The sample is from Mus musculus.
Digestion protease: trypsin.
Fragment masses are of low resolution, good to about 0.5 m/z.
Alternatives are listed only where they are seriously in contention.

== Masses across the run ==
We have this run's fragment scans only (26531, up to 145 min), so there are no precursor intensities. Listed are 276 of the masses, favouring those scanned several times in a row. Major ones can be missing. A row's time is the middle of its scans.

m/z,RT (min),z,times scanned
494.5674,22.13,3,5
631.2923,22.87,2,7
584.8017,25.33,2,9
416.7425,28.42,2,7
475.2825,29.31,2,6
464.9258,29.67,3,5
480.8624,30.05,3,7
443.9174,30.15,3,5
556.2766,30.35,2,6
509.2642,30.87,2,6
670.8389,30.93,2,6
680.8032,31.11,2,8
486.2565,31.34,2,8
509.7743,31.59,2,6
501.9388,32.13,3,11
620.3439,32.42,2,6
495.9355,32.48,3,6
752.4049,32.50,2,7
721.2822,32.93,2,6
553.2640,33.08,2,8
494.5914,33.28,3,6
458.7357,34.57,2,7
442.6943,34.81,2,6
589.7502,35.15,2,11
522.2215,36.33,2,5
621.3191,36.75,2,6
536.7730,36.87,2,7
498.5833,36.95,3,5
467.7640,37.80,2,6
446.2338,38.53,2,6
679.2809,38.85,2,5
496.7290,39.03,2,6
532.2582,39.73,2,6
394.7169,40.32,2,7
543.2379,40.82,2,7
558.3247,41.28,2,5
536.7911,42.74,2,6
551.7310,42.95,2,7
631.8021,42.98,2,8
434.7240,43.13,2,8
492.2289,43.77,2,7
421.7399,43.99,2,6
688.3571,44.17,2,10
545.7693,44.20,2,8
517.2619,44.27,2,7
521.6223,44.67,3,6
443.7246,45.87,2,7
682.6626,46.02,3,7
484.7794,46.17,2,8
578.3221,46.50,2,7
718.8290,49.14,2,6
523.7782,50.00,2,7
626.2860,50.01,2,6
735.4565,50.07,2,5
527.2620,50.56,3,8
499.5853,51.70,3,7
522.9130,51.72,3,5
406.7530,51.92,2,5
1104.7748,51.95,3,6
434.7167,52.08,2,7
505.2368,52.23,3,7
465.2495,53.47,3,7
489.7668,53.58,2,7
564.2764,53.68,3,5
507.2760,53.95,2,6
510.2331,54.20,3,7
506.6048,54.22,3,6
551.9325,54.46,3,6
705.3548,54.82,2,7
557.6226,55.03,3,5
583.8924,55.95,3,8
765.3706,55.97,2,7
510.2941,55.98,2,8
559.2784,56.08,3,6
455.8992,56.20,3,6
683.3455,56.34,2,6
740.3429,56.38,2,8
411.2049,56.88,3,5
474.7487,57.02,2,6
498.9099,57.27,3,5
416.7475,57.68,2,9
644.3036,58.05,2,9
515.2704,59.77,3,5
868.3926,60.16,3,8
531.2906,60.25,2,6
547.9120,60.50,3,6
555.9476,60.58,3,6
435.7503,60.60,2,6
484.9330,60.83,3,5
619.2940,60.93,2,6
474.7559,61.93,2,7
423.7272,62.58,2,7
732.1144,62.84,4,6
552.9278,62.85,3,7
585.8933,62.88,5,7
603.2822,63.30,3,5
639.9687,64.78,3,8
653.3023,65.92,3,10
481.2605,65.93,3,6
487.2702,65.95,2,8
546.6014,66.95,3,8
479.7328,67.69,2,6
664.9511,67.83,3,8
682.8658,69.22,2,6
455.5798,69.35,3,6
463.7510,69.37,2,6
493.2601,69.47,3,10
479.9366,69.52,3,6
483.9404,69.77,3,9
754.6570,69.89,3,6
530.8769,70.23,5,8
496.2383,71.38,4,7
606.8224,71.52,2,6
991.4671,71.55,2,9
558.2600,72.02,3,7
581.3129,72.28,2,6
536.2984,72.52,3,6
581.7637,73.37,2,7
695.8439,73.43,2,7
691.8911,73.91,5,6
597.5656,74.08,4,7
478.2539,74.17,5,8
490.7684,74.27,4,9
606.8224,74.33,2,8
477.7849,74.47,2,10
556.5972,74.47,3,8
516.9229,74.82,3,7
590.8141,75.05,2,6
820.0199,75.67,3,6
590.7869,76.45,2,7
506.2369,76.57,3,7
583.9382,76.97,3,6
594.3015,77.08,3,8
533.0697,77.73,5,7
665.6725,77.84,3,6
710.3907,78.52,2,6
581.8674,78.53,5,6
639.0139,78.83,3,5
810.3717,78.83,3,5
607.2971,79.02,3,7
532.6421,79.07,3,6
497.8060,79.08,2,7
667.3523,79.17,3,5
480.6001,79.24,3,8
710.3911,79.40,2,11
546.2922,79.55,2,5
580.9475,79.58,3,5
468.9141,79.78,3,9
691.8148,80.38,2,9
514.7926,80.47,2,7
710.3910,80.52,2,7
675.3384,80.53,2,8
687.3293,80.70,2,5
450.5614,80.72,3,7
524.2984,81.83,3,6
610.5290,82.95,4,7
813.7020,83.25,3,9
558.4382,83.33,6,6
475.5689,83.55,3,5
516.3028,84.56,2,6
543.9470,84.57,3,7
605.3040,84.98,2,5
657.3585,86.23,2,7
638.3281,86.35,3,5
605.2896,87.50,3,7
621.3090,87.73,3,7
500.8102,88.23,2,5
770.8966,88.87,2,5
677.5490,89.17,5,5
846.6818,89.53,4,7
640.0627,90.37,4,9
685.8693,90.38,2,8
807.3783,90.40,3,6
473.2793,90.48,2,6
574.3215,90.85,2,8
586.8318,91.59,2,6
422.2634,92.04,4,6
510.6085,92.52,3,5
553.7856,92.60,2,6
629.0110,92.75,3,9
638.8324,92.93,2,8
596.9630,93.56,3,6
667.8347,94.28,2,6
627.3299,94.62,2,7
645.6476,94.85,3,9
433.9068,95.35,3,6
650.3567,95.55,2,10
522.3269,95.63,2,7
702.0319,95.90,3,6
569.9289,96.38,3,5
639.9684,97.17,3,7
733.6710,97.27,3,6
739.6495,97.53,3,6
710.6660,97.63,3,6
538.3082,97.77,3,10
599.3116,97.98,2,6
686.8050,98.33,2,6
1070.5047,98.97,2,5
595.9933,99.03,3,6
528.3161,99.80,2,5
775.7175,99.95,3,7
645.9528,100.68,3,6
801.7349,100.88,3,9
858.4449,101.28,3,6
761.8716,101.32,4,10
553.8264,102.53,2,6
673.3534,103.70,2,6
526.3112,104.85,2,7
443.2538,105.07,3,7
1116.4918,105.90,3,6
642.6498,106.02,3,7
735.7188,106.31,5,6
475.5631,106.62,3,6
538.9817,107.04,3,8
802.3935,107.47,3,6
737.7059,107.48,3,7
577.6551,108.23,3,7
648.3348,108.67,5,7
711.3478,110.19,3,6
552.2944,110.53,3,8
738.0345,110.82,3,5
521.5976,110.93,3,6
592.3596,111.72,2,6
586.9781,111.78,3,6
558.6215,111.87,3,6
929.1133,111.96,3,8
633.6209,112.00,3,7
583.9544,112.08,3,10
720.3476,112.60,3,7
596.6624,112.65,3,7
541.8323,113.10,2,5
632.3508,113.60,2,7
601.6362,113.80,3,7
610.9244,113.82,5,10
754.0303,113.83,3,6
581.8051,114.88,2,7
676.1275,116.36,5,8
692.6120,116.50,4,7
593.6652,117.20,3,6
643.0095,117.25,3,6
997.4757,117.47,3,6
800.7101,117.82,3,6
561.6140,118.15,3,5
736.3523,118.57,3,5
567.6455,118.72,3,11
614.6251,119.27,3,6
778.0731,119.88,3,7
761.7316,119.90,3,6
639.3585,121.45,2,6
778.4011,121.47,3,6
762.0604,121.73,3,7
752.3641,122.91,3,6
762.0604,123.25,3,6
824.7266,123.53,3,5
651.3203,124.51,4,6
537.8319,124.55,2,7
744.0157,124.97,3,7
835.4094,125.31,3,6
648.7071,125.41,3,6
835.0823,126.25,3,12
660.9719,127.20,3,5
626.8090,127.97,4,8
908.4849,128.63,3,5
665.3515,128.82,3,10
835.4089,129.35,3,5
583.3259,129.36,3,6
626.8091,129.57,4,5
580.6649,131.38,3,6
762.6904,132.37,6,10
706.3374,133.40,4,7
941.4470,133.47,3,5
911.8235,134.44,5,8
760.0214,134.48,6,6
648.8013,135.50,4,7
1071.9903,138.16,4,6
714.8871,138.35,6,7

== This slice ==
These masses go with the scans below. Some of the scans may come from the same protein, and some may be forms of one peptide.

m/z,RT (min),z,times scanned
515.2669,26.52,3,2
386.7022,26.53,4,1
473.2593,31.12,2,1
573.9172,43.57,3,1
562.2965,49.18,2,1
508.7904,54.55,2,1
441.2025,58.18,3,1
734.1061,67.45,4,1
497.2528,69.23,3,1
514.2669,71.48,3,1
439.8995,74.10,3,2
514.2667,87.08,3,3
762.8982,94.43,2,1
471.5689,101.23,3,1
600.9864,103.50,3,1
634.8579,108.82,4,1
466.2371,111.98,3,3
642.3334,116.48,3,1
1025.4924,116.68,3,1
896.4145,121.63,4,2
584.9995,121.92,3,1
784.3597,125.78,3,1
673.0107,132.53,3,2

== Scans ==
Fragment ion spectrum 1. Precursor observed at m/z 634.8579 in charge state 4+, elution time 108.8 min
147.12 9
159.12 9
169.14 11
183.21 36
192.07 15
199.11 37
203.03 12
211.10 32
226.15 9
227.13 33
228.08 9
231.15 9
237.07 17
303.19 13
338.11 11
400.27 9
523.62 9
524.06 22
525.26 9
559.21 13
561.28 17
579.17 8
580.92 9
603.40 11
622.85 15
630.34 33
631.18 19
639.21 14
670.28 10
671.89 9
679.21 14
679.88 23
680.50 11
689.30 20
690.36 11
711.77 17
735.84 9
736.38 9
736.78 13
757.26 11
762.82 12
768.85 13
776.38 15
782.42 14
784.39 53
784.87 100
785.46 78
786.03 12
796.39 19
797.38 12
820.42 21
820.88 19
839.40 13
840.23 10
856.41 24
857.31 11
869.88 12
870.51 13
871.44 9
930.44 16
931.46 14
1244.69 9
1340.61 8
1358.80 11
Peak identities: {"303.19": "y2", "561.28": "y4", "689.30": "y5", "930.44": "y7", "1244.69": "y10", "679.88": "y11++", "736.38": "y12++", "784.87": "y13++", "227.13": "b2", "856.41": "b9", "785.46": "y6-NH3", "199.11": "a2", "622.85": "y10++ or y16+++", "630.34": "precursor-H2O++++", "857.31": "b9 isotope"}
Best match: ILASGDNQGIPILSNIKLKEEQR
Posterior probability: 99%
From: Phosphatidylcholine-sterol acyltransferase (Lcat, P16301)

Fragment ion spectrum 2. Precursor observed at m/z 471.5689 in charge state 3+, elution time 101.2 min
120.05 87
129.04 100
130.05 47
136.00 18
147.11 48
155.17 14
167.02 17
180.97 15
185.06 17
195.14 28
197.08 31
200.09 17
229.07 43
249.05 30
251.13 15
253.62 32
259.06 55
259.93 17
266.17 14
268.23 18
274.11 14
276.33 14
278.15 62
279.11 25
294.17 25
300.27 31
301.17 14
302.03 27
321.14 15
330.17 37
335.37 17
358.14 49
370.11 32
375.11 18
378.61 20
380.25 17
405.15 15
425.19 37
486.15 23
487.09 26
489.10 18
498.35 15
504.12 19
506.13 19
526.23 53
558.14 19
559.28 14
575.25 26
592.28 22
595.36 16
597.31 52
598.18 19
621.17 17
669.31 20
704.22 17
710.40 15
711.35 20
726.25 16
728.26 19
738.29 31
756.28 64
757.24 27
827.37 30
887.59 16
Peak identities: {"147.11": "y1", "278.15": "y2", "425.19": "y3", "526.23": "y4", "597.31": "y5", "710.40": "y6", "375.11": "b3", "504.12": "b4", "575.25": "b5", "129.04": "y1-H2O", "259.06": "b2-NH3", "358.14": "b3-NH3", "486.15": "b4-H2O", "120.05": "F immonium", "598.18": "y5 isotope"}
Best match: QM[Oxidation]VEAQLATFMK
Posterior probability: 99%
From: Protein S100-A9 (S100a9, P31725)

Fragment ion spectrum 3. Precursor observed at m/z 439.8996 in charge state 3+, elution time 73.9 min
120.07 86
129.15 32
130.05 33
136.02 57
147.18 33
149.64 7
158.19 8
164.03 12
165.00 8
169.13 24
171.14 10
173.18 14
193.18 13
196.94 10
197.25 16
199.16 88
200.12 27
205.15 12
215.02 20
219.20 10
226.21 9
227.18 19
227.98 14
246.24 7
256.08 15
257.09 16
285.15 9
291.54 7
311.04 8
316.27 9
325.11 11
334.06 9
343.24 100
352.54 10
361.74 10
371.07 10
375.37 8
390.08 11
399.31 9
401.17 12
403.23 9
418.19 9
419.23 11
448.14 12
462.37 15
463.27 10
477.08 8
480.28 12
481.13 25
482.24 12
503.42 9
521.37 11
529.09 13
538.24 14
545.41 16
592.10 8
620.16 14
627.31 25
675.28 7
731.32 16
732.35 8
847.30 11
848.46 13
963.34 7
Peak identities: no assignments
Best match: unassigned

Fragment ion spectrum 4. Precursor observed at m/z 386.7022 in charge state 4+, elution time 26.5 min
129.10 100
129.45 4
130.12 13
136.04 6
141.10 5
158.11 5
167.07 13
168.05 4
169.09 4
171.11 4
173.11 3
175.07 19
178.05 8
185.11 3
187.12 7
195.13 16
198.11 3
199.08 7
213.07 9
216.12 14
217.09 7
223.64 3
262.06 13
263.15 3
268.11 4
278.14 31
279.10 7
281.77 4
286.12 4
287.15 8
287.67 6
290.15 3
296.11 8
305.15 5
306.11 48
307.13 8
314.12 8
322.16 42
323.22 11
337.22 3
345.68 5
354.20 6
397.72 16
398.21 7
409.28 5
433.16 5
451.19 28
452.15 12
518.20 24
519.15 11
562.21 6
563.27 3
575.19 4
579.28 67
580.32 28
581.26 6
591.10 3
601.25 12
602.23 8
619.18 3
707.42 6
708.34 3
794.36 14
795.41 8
Peak identities: {"175.07": "y1", "322.16": "y2", "451.19": "y3", "579.28": "y4", "707.42": "y5", "794.36": "y6", "397.72": "y6++", "187.12": "b2", "305.15": "y2-NH3", "433.16": "y3-H2O", "306.11": "b3-H2O", "518.20": "b5-H2O", "619.18": "b6-H2O", "296.11": "a3", "580.32": "y4 isotope", "708.34": "y5 isotope", "795.41": "y6 isotope"}
Best match: EGHPDTLSKKEFR
Posterior probability: 99%
From: Protein S100-A9 (S100a9, P31725)

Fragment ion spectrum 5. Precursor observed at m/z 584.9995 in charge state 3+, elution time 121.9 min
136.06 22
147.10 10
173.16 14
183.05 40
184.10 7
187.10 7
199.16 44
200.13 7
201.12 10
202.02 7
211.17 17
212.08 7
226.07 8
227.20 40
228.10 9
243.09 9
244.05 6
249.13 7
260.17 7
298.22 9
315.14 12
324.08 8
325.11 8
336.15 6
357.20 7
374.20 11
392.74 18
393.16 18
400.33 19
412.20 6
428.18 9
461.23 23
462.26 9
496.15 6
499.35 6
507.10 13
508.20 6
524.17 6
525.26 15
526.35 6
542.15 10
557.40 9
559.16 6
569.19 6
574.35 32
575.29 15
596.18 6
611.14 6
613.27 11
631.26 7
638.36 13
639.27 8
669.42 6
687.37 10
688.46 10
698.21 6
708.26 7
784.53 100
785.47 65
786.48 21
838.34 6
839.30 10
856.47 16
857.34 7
Relative to scan 1, the neutral mass is about 783.43 Da lighter. Shared peaks include that scan's b2 and b9. Shifted by that mass, divided by the ion's charge: scan 1's y7 to 147.10 (y1 here), y10 to 461.23 (y4 here), y13++ to 392.74 (y7++ here).
Peak identities: {"147.10": "y1", "260.17": "y2", "374.20": "y3", "461.23": "y4", "574.35": "y5", "687.37": "y6", "784.53": "y7", "392.74": "y7++", "542.15": "y10++", "227.20": "b2", "298.22": "b3", "400.33": "b8++", "856.47": "b9", "669.42": "y6-H2O", "199.16": "a2", "557.40": "b6 or y5-NH3", "462.26": "y4 isotope", "575.29": "y5 isotope", "785.47": "y7 isotope", "857.34": "b9 isotope"}
Best match: ILASGDNQGIPILSNIK
Posterior probability: 99%
From: Phosphatidylcholine-sterol acyltransferase (Lcat, P16301)

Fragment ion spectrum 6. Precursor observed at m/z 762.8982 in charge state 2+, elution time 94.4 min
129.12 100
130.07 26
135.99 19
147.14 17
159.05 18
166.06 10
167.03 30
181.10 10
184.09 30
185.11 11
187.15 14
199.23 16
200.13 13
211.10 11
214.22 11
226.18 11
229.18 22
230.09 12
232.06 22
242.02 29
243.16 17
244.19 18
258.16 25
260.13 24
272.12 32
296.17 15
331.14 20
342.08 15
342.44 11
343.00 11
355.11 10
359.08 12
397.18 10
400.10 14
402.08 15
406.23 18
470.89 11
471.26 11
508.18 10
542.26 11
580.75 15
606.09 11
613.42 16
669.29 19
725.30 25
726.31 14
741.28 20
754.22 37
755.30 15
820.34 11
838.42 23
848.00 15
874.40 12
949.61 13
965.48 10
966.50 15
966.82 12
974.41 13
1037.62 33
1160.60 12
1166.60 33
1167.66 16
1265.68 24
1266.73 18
Peak identities: {"147.14": "y1", "406.23": "y3", "725.30": "y6", "838.42": "y7", "966.50": "y8", "1037.62": "y9", "1166.60": "y10", "1265.68": "y11", "260.13": "b2", "359.08": "b3", "129.12": "y1-H2O", "258.16": "y2-NH3", "242.02": "b2-H2O", "342.08": "b3-NH3", "471.26": "b4-NH3", "542.26": "b5-NH3", "669.29": "b6-H2O", "232.06": "a2", "331.14": "a3", "754.22": "precursor-H2O++", "726.31": "y6 isotope", "1167.66": "y10 isotope", "1266.73": "y11 isotope"}
Best match: QMVEAQLATFMKK
Posterior probability: 99%
From: Protein S100-A9 (S100a9, P31725)

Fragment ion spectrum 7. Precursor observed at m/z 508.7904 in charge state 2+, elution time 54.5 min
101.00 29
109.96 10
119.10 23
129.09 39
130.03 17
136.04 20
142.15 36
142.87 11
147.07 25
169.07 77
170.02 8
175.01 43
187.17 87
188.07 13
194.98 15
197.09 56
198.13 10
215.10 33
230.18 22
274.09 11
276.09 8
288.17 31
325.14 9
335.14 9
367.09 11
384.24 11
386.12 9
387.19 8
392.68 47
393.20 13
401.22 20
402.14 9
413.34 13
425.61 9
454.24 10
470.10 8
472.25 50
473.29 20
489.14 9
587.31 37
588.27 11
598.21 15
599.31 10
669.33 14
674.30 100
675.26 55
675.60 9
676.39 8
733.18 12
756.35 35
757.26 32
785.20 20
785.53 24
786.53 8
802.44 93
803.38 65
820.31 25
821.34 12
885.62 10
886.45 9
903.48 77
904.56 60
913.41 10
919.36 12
Peak identities: no assignments
Best match: no confident match

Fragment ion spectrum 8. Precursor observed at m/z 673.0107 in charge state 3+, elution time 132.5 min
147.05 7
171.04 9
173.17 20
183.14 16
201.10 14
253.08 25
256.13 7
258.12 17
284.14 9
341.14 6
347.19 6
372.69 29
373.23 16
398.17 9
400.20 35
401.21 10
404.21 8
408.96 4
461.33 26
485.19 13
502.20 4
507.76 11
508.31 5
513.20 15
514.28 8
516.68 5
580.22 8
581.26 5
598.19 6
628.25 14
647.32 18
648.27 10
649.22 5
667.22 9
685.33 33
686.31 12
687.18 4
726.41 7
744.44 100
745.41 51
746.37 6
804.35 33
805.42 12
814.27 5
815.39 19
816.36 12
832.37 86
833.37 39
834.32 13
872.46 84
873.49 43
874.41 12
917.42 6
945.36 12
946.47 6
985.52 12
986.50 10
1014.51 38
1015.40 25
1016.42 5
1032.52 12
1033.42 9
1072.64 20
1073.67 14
Peak identities: {"147.05": "y1", "347.19": "y3", "404.21": "y4", "461.33": "y5", "647.32": "y6", "744.44": "y7", "372.69": "y7++", "815.39": "y8", "872.46": "y9", "985.52": "y10", "1072.64": "y11", "253.08": "b2", "400.20": "b3", "513.20": "b4", "628.25": "b5", "685.33": "b6", "832.37": "b7", "945.36": "b8", "1032.52": "b9", "516.68": "b9++", "726.41": "y7-H2O", "814.27": "b7-H2O", "1014.51": "b9-H2O", "507.76": "b9-H2O++", "804.35": "a7", "917.42": "a8", "401.21": "b3 isotope", "648.27": "y6 isotope", "686.31": "b6 isotope", "745.41": "y7 isotope", "816.36": "y8 isotope", "833.37": "b7 isotope", "873.49": "y9 isotope", "946.47": "b8 isotope", "1015.40": "b9-H2O isotope", "1033.42": "b9 isotope", "1073.67": "y11 isotope"}
Best match: DHFIDGFISLGAPWGGSIK
Posterior probability: 99%
From: Phosphatidylcholine-sterol acyltransferase (Lcat, P16301)

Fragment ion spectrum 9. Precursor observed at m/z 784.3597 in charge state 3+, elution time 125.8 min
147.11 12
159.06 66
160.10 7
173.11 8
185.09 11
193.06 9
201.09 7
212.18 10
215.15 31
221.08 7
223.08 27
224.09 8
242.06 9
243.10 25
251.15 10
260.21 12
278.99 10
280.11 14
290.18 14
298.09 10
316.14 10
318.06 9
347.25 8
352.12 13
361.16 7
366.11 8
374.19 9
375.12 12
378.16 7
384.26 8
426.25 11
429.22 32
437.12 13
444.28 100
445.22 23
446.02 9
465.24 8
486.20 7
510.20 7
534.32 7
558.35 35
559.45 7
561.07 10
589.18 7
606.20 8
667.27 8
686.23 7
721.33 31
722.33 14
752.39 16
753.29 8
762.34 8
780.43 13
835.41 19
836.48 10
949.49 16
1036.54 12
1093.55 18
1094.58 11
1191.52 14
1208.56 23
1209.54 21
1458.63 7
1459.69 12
Peak identities: {"147.11": "y1", "260.21": "y2", "347.25": "y3", "444.28": "y4", "558.35": "y5", "721.33": "y6", "361.16": "y6++", "835.41": "y7", "949.49": "y8", "1036.54": "y9", "1093.55": "y10", "1208.56": "y11", "686.23": "y12++", "1458.63": "y13", "243.10": "b2", "429.22": "b3", "780.43": "b6", "426.25": "y4-H2O", "1191.52": "y11-NH3", "762.34": "b6-H2O", "215.15": "a2", "752.39": "a6", "159.06": "W immonium", "445.22": "y4 isotope", "559.45": "y5 isotope", "722.33": "y6 isotope", "836.48": "y7 isotope", "1094.58": "y10 isotope", "1209.54": "y11 isotope"}
Best match: LEWMGYISYDGSNNYNPSLK
Posterior probability: 99%
From: Ig heavy chain V region 3-6 (Ighv3-6, P18531)

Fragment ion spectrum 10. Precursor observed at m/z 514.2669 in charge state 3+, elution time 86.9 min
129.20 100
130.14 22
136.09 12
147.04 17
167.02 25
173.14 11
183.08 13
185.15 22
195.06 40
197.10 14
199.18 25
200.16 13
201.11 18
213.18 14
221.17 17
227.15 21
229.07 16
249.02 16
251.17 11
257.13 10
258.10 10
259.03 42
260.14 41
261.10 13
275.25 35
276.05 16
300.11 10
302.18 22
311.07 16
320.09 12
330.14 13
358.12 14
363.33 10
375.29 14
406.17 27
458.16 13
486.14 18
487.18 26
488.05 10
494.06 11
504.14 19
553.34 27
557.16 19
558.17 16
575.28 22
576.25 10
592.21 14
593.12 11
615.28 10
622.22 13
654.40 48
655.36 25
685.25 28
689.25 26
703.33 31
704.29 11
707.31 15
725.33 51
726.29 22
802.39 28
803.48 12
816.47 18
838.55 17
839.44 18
Against scan 6, this peptide measures about 16.00 Da heavier. Shared peaks include that scan's y1, y3, y6 and y7. Moved by the same mass: that scan's b3 to 375.29.
Peak identities: {"147.04": "y1", "275.25": "y2", "406.17": "y3", "553.34": "y4", "654.40": "y5", "725.33": "y6", "363.33": "y6++", "838.55": "y7", "375.29": "b3", "504.14": "b4", "575.28": "b5", "703.33": "b6", "816.47": "b7", "129.20": "y1-H2O", "258.10": "b2-H2O", "358.12": "b3-NH3", "487.18": "b4-NH3", "488.05": "b4-NH3 isotope", "576.25": "b5 isotope", "655.36": "y5 isotope", "704.29": "b6 isotope", "726.29": "y6 isotope"}
Best match: QM[Oxidation]VEAQLATFMKK
Posterior probability: 99%
From: Protein S100-A9 (S100a9, P31725)

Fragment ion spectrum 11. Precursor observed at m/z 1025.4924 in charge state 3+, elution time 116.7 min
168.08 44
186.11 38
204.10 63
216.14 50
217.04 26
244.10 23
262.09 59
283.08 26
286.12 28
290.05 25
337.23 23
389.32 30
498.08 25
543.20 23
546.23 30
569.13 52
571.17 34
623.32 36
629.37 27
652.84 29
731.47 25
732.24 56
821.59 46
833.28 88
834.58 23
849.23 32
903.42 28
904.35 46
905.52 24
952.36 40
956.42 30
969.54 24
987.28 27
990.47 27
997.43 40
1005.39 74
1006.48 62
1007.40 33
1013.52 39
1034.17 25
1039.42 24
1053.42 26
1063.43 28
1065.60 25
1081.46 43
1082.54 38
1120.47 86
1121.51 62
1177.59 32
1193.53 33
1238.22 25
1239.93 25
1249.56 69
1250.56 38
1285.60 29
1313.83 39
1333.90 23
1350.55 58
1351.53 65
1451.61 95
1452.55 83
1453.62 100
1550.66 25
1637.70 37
Peak identities: {"569.13": "y4", "732.24": "y5", "833.28": "y6", "904.35": "y7", "1005.39": "y8", "1120.47": "y9", "1249.56": "y10", "1350.55": "y11", "1451.61": "y12", "1550.66": "y13", "1637.70": "y14", "997.43": "y17++", "1053.42": "y18++", "546.23": "b5", "1081.46": "b9", "286.12": "b3-H2O", "1063.43": "b9-H2O", "652.84": "b11-H2O++", "905.52": "y7 isotope", "1121.51": "y9 isotope", "1250.56": "y10 isotope", "1452.55": "y12 isotope"}
Best match: DTSKNQFFLKLNSVTTEDTATYYC[Carbamidomethyl]AR with an M+1 precursor
Posterior probability: 98%
From: Ig heavy chain V region 3-6 (Ighv3-6, P18531)

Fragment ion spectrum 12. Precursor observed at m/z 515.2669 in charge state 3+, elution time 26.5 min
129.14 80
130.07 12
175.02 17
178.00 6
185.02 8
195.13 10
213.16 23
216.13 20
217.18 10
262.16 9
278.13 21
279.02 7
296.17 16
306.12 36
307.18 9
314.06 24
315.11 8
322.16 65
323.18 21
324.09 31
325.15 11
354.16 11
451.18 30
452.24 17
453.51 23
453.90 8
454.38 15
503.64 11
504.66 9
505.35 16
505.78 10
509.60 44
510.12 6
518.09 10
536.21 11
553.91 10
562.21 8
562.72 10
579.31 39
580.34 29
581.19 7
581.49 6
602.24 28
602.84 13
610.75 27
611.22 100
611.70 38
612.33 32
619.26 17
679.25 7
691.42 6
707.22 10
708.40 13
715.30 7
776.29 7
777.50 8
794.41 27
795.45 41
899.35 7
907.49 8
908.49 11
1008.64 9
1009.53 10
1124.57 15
Same neutral mass as scan 4, in a different charge state and at about the same time. Recurring here: that scan's y1, y2, y3, y4 and y6.
Peak identities: {"175.02": "y1", "322.16": "y2", "451.18": "y3", "579.31": "y4", "354.16": "y5++", "794.41": "y6", "907.49": "y7", "1008.64": "y8", "562.72": "y9++", "611.22": "y10++", "679.25": "y11++", "324.09": "b3", "536.21": "b5", "611.70": "b11++", "306.12": "b3-H2O", "518.09": "b5-H2O", "619.26": "b6-H2O", "296.17": "a3", "509.60": "precursor-H2O+++"}
Best match: EGHPDTLSKKEFR
Posterior probability: 99%
From: Protein S100-A9 (S100a9, P31725)

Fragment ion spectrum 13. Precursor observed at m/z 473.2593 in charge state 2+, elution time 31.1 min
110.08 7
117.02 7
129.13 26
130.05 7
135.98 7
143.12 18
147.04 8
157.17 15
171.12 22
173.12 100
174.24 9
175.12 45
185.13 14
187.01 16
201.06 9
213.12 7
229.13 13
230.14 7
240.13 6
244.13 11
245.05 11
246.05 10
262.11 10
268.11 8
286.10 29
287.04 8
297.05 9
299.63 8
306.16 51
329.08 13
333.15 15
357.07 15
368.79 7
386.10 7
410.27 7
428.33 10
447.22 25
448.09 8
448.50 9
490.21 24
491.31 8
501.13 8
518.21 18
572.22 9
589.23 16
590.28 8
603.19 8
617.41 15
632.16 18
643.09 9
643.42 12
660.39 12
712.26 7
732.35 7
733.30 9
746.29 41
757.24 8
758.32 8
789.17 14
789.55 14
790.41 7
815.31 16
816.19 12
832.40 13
Peak identities: no assignments
Best match: none found

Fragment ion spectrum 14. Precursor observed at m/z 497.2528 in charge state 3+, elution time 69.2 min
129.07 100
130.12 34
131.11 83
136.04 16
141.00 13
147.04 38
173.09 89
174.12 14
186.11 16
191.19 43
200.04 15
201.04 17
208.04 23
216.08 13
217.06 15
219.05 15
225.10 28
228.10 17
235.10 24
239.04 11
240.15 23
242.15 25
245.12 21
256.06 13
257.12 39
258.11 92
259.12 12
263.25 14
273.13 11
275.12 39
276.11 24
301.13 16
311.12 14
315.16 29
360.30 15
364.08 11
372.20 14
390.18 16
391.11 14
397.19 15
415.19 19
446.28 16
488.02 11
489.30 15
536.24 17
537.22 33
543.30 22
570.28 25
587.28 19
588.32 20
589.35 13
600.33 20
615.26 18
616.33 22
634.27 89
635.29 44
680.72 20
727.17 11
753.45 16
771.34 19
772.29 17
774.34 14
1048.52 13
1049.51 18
Peak identities: {"147.04": "y1", "275.12": "y2", "390.18": "y3", "537.22": "y4", "634.27": "y5", "771.34": "y6", "1048.52": "y8", "242.15": "b2", "360.30": "b6++", "129.07": "y1-H2O", "257.12": "y2-H2O", "225.10": "b2-NH3", "311.12": "b3-H2O", "301.13": "a3", "258.11": "y6+++ or y2-NH3", "136.04": "Y immonium", "635.29": "y5 isotope"}
Best match: IQSINYHPFDQK
Posterior probability: 90%

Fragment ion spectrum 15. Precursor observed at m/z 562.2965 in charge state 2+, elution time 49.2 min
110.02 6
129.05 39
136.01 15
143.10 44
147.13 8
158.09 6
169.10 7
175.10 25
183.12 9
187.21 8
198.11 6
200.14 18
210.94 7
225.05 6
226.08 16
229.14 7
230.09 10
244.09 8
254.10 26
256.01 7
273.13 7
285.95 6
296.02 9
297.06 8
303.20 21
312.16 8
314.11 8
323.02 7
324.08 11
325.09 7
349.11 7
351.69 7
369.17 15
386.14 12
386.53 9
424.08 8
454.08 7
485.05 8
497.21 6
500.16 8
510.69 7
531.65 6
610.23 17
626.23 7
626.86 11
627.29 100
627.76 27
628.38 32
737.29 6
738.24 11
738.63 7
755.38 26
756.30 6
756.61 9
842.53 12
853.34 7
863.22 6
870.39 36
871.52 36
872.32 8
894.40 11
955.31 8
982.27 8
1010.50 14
Peak identities: no assignments
Best match: no reliable match

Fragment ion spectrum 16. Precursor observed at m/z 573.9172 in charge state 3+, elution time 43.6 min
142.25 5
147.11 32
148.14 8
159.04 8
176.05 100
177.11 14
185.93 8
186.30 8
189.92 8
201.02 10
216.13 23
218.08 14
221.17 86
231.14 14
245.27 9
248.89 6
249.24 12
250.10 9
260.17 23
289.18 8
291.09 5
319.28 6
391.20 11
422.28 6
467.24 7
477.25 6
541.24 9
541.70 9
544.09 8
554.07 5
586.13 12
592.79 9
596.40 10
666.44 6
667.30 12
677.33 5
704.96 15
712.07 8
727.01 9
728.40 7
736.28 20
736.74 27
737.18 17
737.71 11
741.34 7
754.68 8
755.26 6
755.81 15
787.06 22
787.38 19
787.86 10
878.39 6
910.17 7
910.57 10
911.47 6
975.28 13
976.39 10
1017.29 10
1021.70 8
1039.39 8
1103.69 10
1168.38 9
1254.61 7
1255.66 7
Peak identities: {"147.11": "y1", "260.17": "y2", "391.20": "y3", "667.30": "y5", "1039.39": "y8", "1254.61": "y10", "736.74": "y12++", "787.06": "y13++", "249.24": "b2", "231.14": "b2-H2O", "221.17": "a2"}
Best match: FTGC[Carbamidomethyl]SKENEM[Oxidation]EMIK
Posterior probability: 80%
Lower-ranked matches: FTGC[Carbamidomethyl]SKENEMEM[Oxidation]IK (prob. 20%)
The doubt is over which residue is modified.
From: Cholinesterase (Bche, Q03311)

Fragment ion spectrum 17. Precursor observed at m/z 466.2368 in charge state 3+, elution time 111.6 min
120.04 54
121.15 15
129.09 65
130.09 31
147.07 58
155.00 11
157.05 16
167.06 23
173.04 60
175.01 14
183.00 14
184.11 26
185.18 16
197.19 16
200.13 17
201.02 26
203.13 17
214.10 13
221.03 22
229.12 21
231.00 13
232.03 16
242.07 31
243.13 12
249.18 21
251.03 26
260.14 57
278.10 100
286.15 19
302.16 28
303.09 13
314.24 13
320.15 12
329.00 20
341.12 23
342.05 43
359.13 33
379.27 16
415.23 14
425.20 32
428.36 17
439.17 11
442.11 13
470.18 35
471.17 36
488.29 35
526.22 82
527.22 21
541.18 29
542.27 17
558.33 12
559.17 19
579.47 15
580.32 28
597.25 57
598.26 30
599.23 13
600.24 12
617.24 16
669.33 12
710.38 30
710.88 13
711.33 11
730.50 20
Against scan 2, the neutral mass is about 16.00 Da lighter. Recurring here: scan 2's y1, y2, y3, y4, y5 and y6. Shifted by that mass: scan 2's b3 to 359.13, b4 to 488.29, b5 to 559.17.
Peak identities: {"147.07": "y1", "278.10": "y2", "425.20": "y3", "526.22": "y4", "597.25": "y5", "710.38": "y6", "359.13": "b3", "488.29": "b4", "559.17": "b5", "129.09": "y1-H2O", "242.07": "b2-H2O", "341.12": "b3-H2O", "470.18": "b4-H2O", "471.17": "b4-NH3", "541.18": "b5-H2O", "232.03": "a2", "260.14": "b2 or y2-H2O", "120.04": "F immonium", "527.22": "y4 isotope"}
Best match: QMVEAQLATFMK
Posterior probability: 99%
From: Protein S100-A9 (S100a9, P31725)

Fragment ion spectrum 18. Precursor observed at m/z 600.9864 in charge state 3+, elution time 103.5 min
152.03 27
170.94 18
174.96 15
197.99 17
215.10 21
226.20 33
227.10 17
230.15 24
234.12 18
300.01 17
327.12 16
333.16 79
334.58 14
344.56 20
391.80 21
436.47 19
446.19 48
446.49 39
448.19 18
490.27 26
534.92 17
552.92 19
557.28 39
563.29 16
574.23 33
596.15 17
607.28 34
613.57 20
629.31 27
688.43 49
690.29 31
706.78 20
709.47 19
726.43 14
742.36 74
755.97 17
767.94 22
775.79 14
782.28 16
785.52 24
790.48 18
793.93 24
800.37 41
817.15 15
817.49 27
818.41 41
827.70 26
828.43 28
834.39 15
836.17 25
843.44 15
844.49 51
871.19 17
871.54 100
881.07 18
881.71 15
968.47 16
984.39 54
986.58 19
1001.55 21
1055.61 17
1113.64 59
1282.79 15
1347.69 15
Peak identities: {"174.96": "y1", "333.16": "y3", "446.19": "y4", "574.23": "y5", "688.43": "y6", "817.49": "y7", "793.93": "y13++", "844.49": "y14++", "215.10": "b2", "613.57": "b5", "742.36": "b6", "871.54": "b7", "436.47": "b7++", "984.39": "b8", "1113.64": "b9", "557.28": "b9++"}
Best match: LTERLEELENQLASR
Posterior probability: 99%
From: Matrilin-4 (Matn4, O89029)

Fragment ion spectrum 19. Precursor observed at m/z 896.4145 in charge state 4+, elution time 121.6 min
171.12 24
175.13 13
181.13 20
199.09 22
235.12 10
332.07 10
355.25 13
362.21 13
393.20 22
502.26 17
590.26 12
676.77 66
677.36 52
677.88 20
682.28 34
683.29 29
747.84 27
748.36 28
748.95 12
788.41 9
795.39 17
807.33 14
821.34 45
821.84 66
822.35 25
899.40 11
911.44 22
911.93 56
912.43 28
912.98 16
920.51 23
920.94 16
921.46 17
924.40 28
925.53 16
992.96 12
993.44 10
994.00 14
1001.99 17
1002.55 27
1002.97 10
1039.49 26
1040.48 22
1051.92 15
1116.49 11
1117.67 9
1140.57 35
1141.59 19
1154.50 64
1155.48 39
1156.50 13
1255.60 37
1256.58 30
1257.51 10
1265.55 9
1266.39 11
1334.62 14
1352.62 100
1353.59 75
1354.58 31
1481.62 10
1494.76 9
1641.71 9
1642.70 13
Peak identities: no assignments
Best match: none found

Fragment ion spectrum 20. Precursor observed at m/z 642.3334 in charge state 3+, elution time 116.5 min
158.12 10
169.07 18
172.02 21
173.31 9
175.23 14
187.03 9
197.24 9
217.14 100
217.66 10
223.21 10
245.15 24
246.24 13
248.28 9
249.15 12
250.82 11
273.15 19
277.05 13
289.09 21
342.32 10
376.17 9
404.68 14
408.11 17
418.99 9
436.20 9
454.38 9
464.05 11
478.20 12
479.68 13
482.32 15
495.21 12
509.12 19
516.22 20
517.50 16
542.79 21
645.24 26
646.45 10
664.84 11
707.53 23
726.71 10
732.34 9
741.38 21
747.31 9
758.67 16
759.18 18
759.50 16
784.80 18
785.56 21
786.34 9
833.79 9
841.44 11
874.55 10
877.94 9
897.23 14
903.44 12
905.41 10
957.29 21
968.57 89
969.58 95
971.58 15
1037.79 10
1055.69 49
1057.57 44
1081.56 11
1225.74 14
Peak identities: {"175.23": "y1", "516.22": "y4", "645.24": "y5", "968.57": "y8", "1055.69": "y9", "245.15": "b2", "408.11": "b3", "495.21": "b4", "957.29": "b8", "479.68": "b8++", "158.12": "y1-NH3", "741.38": "y6-NH3", "217.14": "a2"}
Best match: MLYSSC[Carbamidomethyl]KSPLLEIVER
Posterior probability: 99%
From: Twinfilin-1 (Twf1, Q91YR1)

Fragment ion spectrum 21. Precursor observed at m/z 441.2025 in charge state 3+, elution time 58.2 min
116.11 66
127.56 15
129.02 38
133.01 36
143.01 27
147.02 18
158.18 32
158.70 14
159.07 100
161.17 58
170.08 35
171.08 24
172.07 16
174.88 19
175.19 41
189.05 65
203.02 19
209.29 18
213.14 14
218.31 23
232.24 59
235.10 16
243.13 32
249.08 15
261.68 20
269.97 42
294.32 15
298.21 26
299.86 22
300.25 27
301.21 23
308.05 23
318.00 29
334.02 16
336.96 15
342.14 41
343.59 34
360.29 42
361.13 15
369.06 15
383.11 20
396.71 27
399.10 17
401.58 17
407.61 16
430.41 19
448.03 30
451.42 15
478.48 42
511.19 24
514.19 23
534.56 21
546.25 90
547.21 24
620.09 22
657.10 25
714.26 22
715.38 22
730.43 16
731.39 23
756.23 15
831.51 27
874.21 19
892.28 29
Peak identities: {"175.19": "y1", "232.24": "y2", "360.29": "y3", "546.25": "y4", "731.39": "y6", "189.05": "b2", "318.00": "b3", "342.14": "y3-H2O", "161.17": "a2", "159.07": "W immonium", "547.21": "y4 isotope"}
Best match: STELC[Carbamidomethyl]GQWQGR
Posterior probability: 99%
From: Phosphatidylcholine-sterol acyltransferase (Lcat, P16301)

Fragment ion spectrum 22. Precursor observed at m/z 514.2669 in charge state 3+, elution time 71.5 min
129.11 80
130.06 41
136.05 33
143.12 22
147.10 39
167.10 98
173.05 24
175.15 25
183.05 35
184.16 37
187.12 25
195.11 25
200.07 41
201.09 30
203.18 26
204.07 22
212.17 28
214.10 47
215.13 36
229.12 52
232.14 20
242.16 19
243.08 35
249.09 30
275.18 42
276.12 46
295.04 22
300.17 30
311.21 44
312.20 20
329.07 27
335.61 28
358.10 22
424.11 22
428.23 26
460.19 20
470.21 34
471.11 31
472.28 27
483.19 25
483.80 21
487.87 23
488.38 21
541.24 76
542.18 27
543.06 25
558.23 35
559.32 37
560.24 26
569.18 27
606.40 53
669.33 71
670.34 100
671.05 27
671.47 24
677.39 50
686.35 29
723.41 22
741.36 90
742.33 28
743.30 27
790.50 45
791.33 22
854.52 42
Relative to scan 6, the neutral mass is about 16.00 Da heavier. Shared peaks include scan 6's y1. Moved by the same mass: that scan's y6 to 741.36, y7 to 854.52.
Peak identities: {"147.10": "y1", "275.18": "y2", "569.18": "y4", "670.34": "y5", "741.36": "y6", "854.52": "y7", "559.32": "b5", "129.11": "y1-H2O", "723.41": "y6-H2O", "470.21": "b4-H2O", "541.24": "b5-H2O", "232.14": "a2", "460.19": "a4", "428.23": "y7++ or y11+++", "742.33": "y6 isotope"}
Best match: QMVEAQLATFM[Oxidation]KK
Posterior probability: 99%
From: Protein S100-A9 (S100a9, P31725)

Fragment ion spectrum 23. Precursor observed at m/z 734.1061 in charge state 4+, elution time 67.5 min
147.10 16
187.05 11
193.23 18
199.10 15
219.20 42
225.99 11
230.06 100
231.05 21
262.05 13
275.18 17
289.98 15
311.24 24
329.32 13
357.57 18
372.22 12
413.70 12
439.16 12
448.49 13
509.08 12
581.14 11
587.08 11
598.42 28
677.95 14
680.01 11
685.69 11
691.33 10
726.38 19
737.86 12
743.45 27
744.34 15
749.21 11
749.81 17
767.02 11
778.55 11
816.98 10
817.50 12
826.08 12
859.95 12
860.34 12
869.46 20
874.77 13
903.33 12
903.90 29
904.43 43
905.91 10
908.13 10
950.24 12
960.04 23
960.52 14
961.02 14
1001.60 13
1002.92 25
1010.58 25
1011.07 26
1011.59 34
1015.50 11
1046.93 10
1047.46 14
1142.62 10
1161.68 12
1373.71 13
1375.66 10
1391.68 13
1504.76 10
Peak identities: no assignments
Best match: no peptide assigned

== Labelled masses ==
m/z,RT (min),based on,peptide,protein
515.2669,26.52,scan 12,EGHPDTLSKKEFR,S100a9
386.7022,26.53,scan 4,EGHPDTLSKKEFR,S100a9
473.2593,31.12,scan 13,unknown,-
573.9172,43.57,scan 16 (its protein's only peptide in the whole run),FTGC[Carbamidomethyl]SKENEM[Oxidation]EMIK (site uncertain),Bche (rests on one peptide)
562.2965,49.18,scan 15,unknown,-
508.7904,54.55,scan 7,unknown,-
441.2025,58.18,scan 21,STELC[Carbamidomethyl]GQWQGR,Lcat
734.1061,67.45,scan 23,unknown,-
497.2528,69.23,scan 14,IQSINYHPFDQK,-
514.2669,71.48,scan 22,QMVEAQLATFM[Oxidation]KK,S100a9
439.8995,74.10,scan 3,unknown,-
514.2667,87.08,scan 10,QM[Oxidation]VEAQLATFMKK,S100a9
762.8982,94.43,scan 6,QMVEAQLATFMKK,S100a9
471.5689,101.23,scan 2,QM[Oxidation]VEAQLATFMK,S100a9
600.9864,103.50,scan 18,LTERLEELENQLASR,Matn4
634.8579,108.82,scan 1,ILASGDNQGIPILSNIKLKEEQR,Lcat
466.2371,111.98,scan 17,QMVEAQLATFMK,S100a9
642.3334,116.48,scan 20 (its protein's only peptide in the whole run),MLYSSC[Carbamidomethyl]KSPLLEIVER,Twf1 (rests on one peptide)
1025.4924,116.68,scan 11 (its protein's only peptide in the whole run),DTSKNQFFLKLNSVTTEDTATYYC[Carbamidomethyl]AR with an M+1 precursor,Ighv3-6 (rests on one peptide)
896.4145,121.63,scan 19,unknown,-
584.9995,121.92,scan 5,ILASGDNQGIPILSNIK,Lcat
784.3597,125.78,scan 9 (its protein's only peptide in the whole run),LEWMGYISYDGSNNYNPSLK,Ighv3-6 (rests on one peptide)
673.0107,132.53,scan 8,DHFIDGFISLGAPWGGSIK,Lcat

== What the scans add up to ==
- Scans 1, 5, 8 and 21: 4 peptides of Phosphatidylcholine-sterol acyltransferase (Lcat, P16301). These scans cover residues 224-242, 246-268 and 376-386 of its 438 residues.
- Scans 2, 4, 6, 10, 12, 17 and 22: 3 peptides of Protein S100-A9 (S100a9, P31725). These scans cover residues 27-52 of its 113 residues.
- Scans 9 and 11: 2 peptides of Ig heavy chain V region 3-6 (Ighv3-6, P18531). These scans cover residues 64-83 and 91-116 of its 116 residues.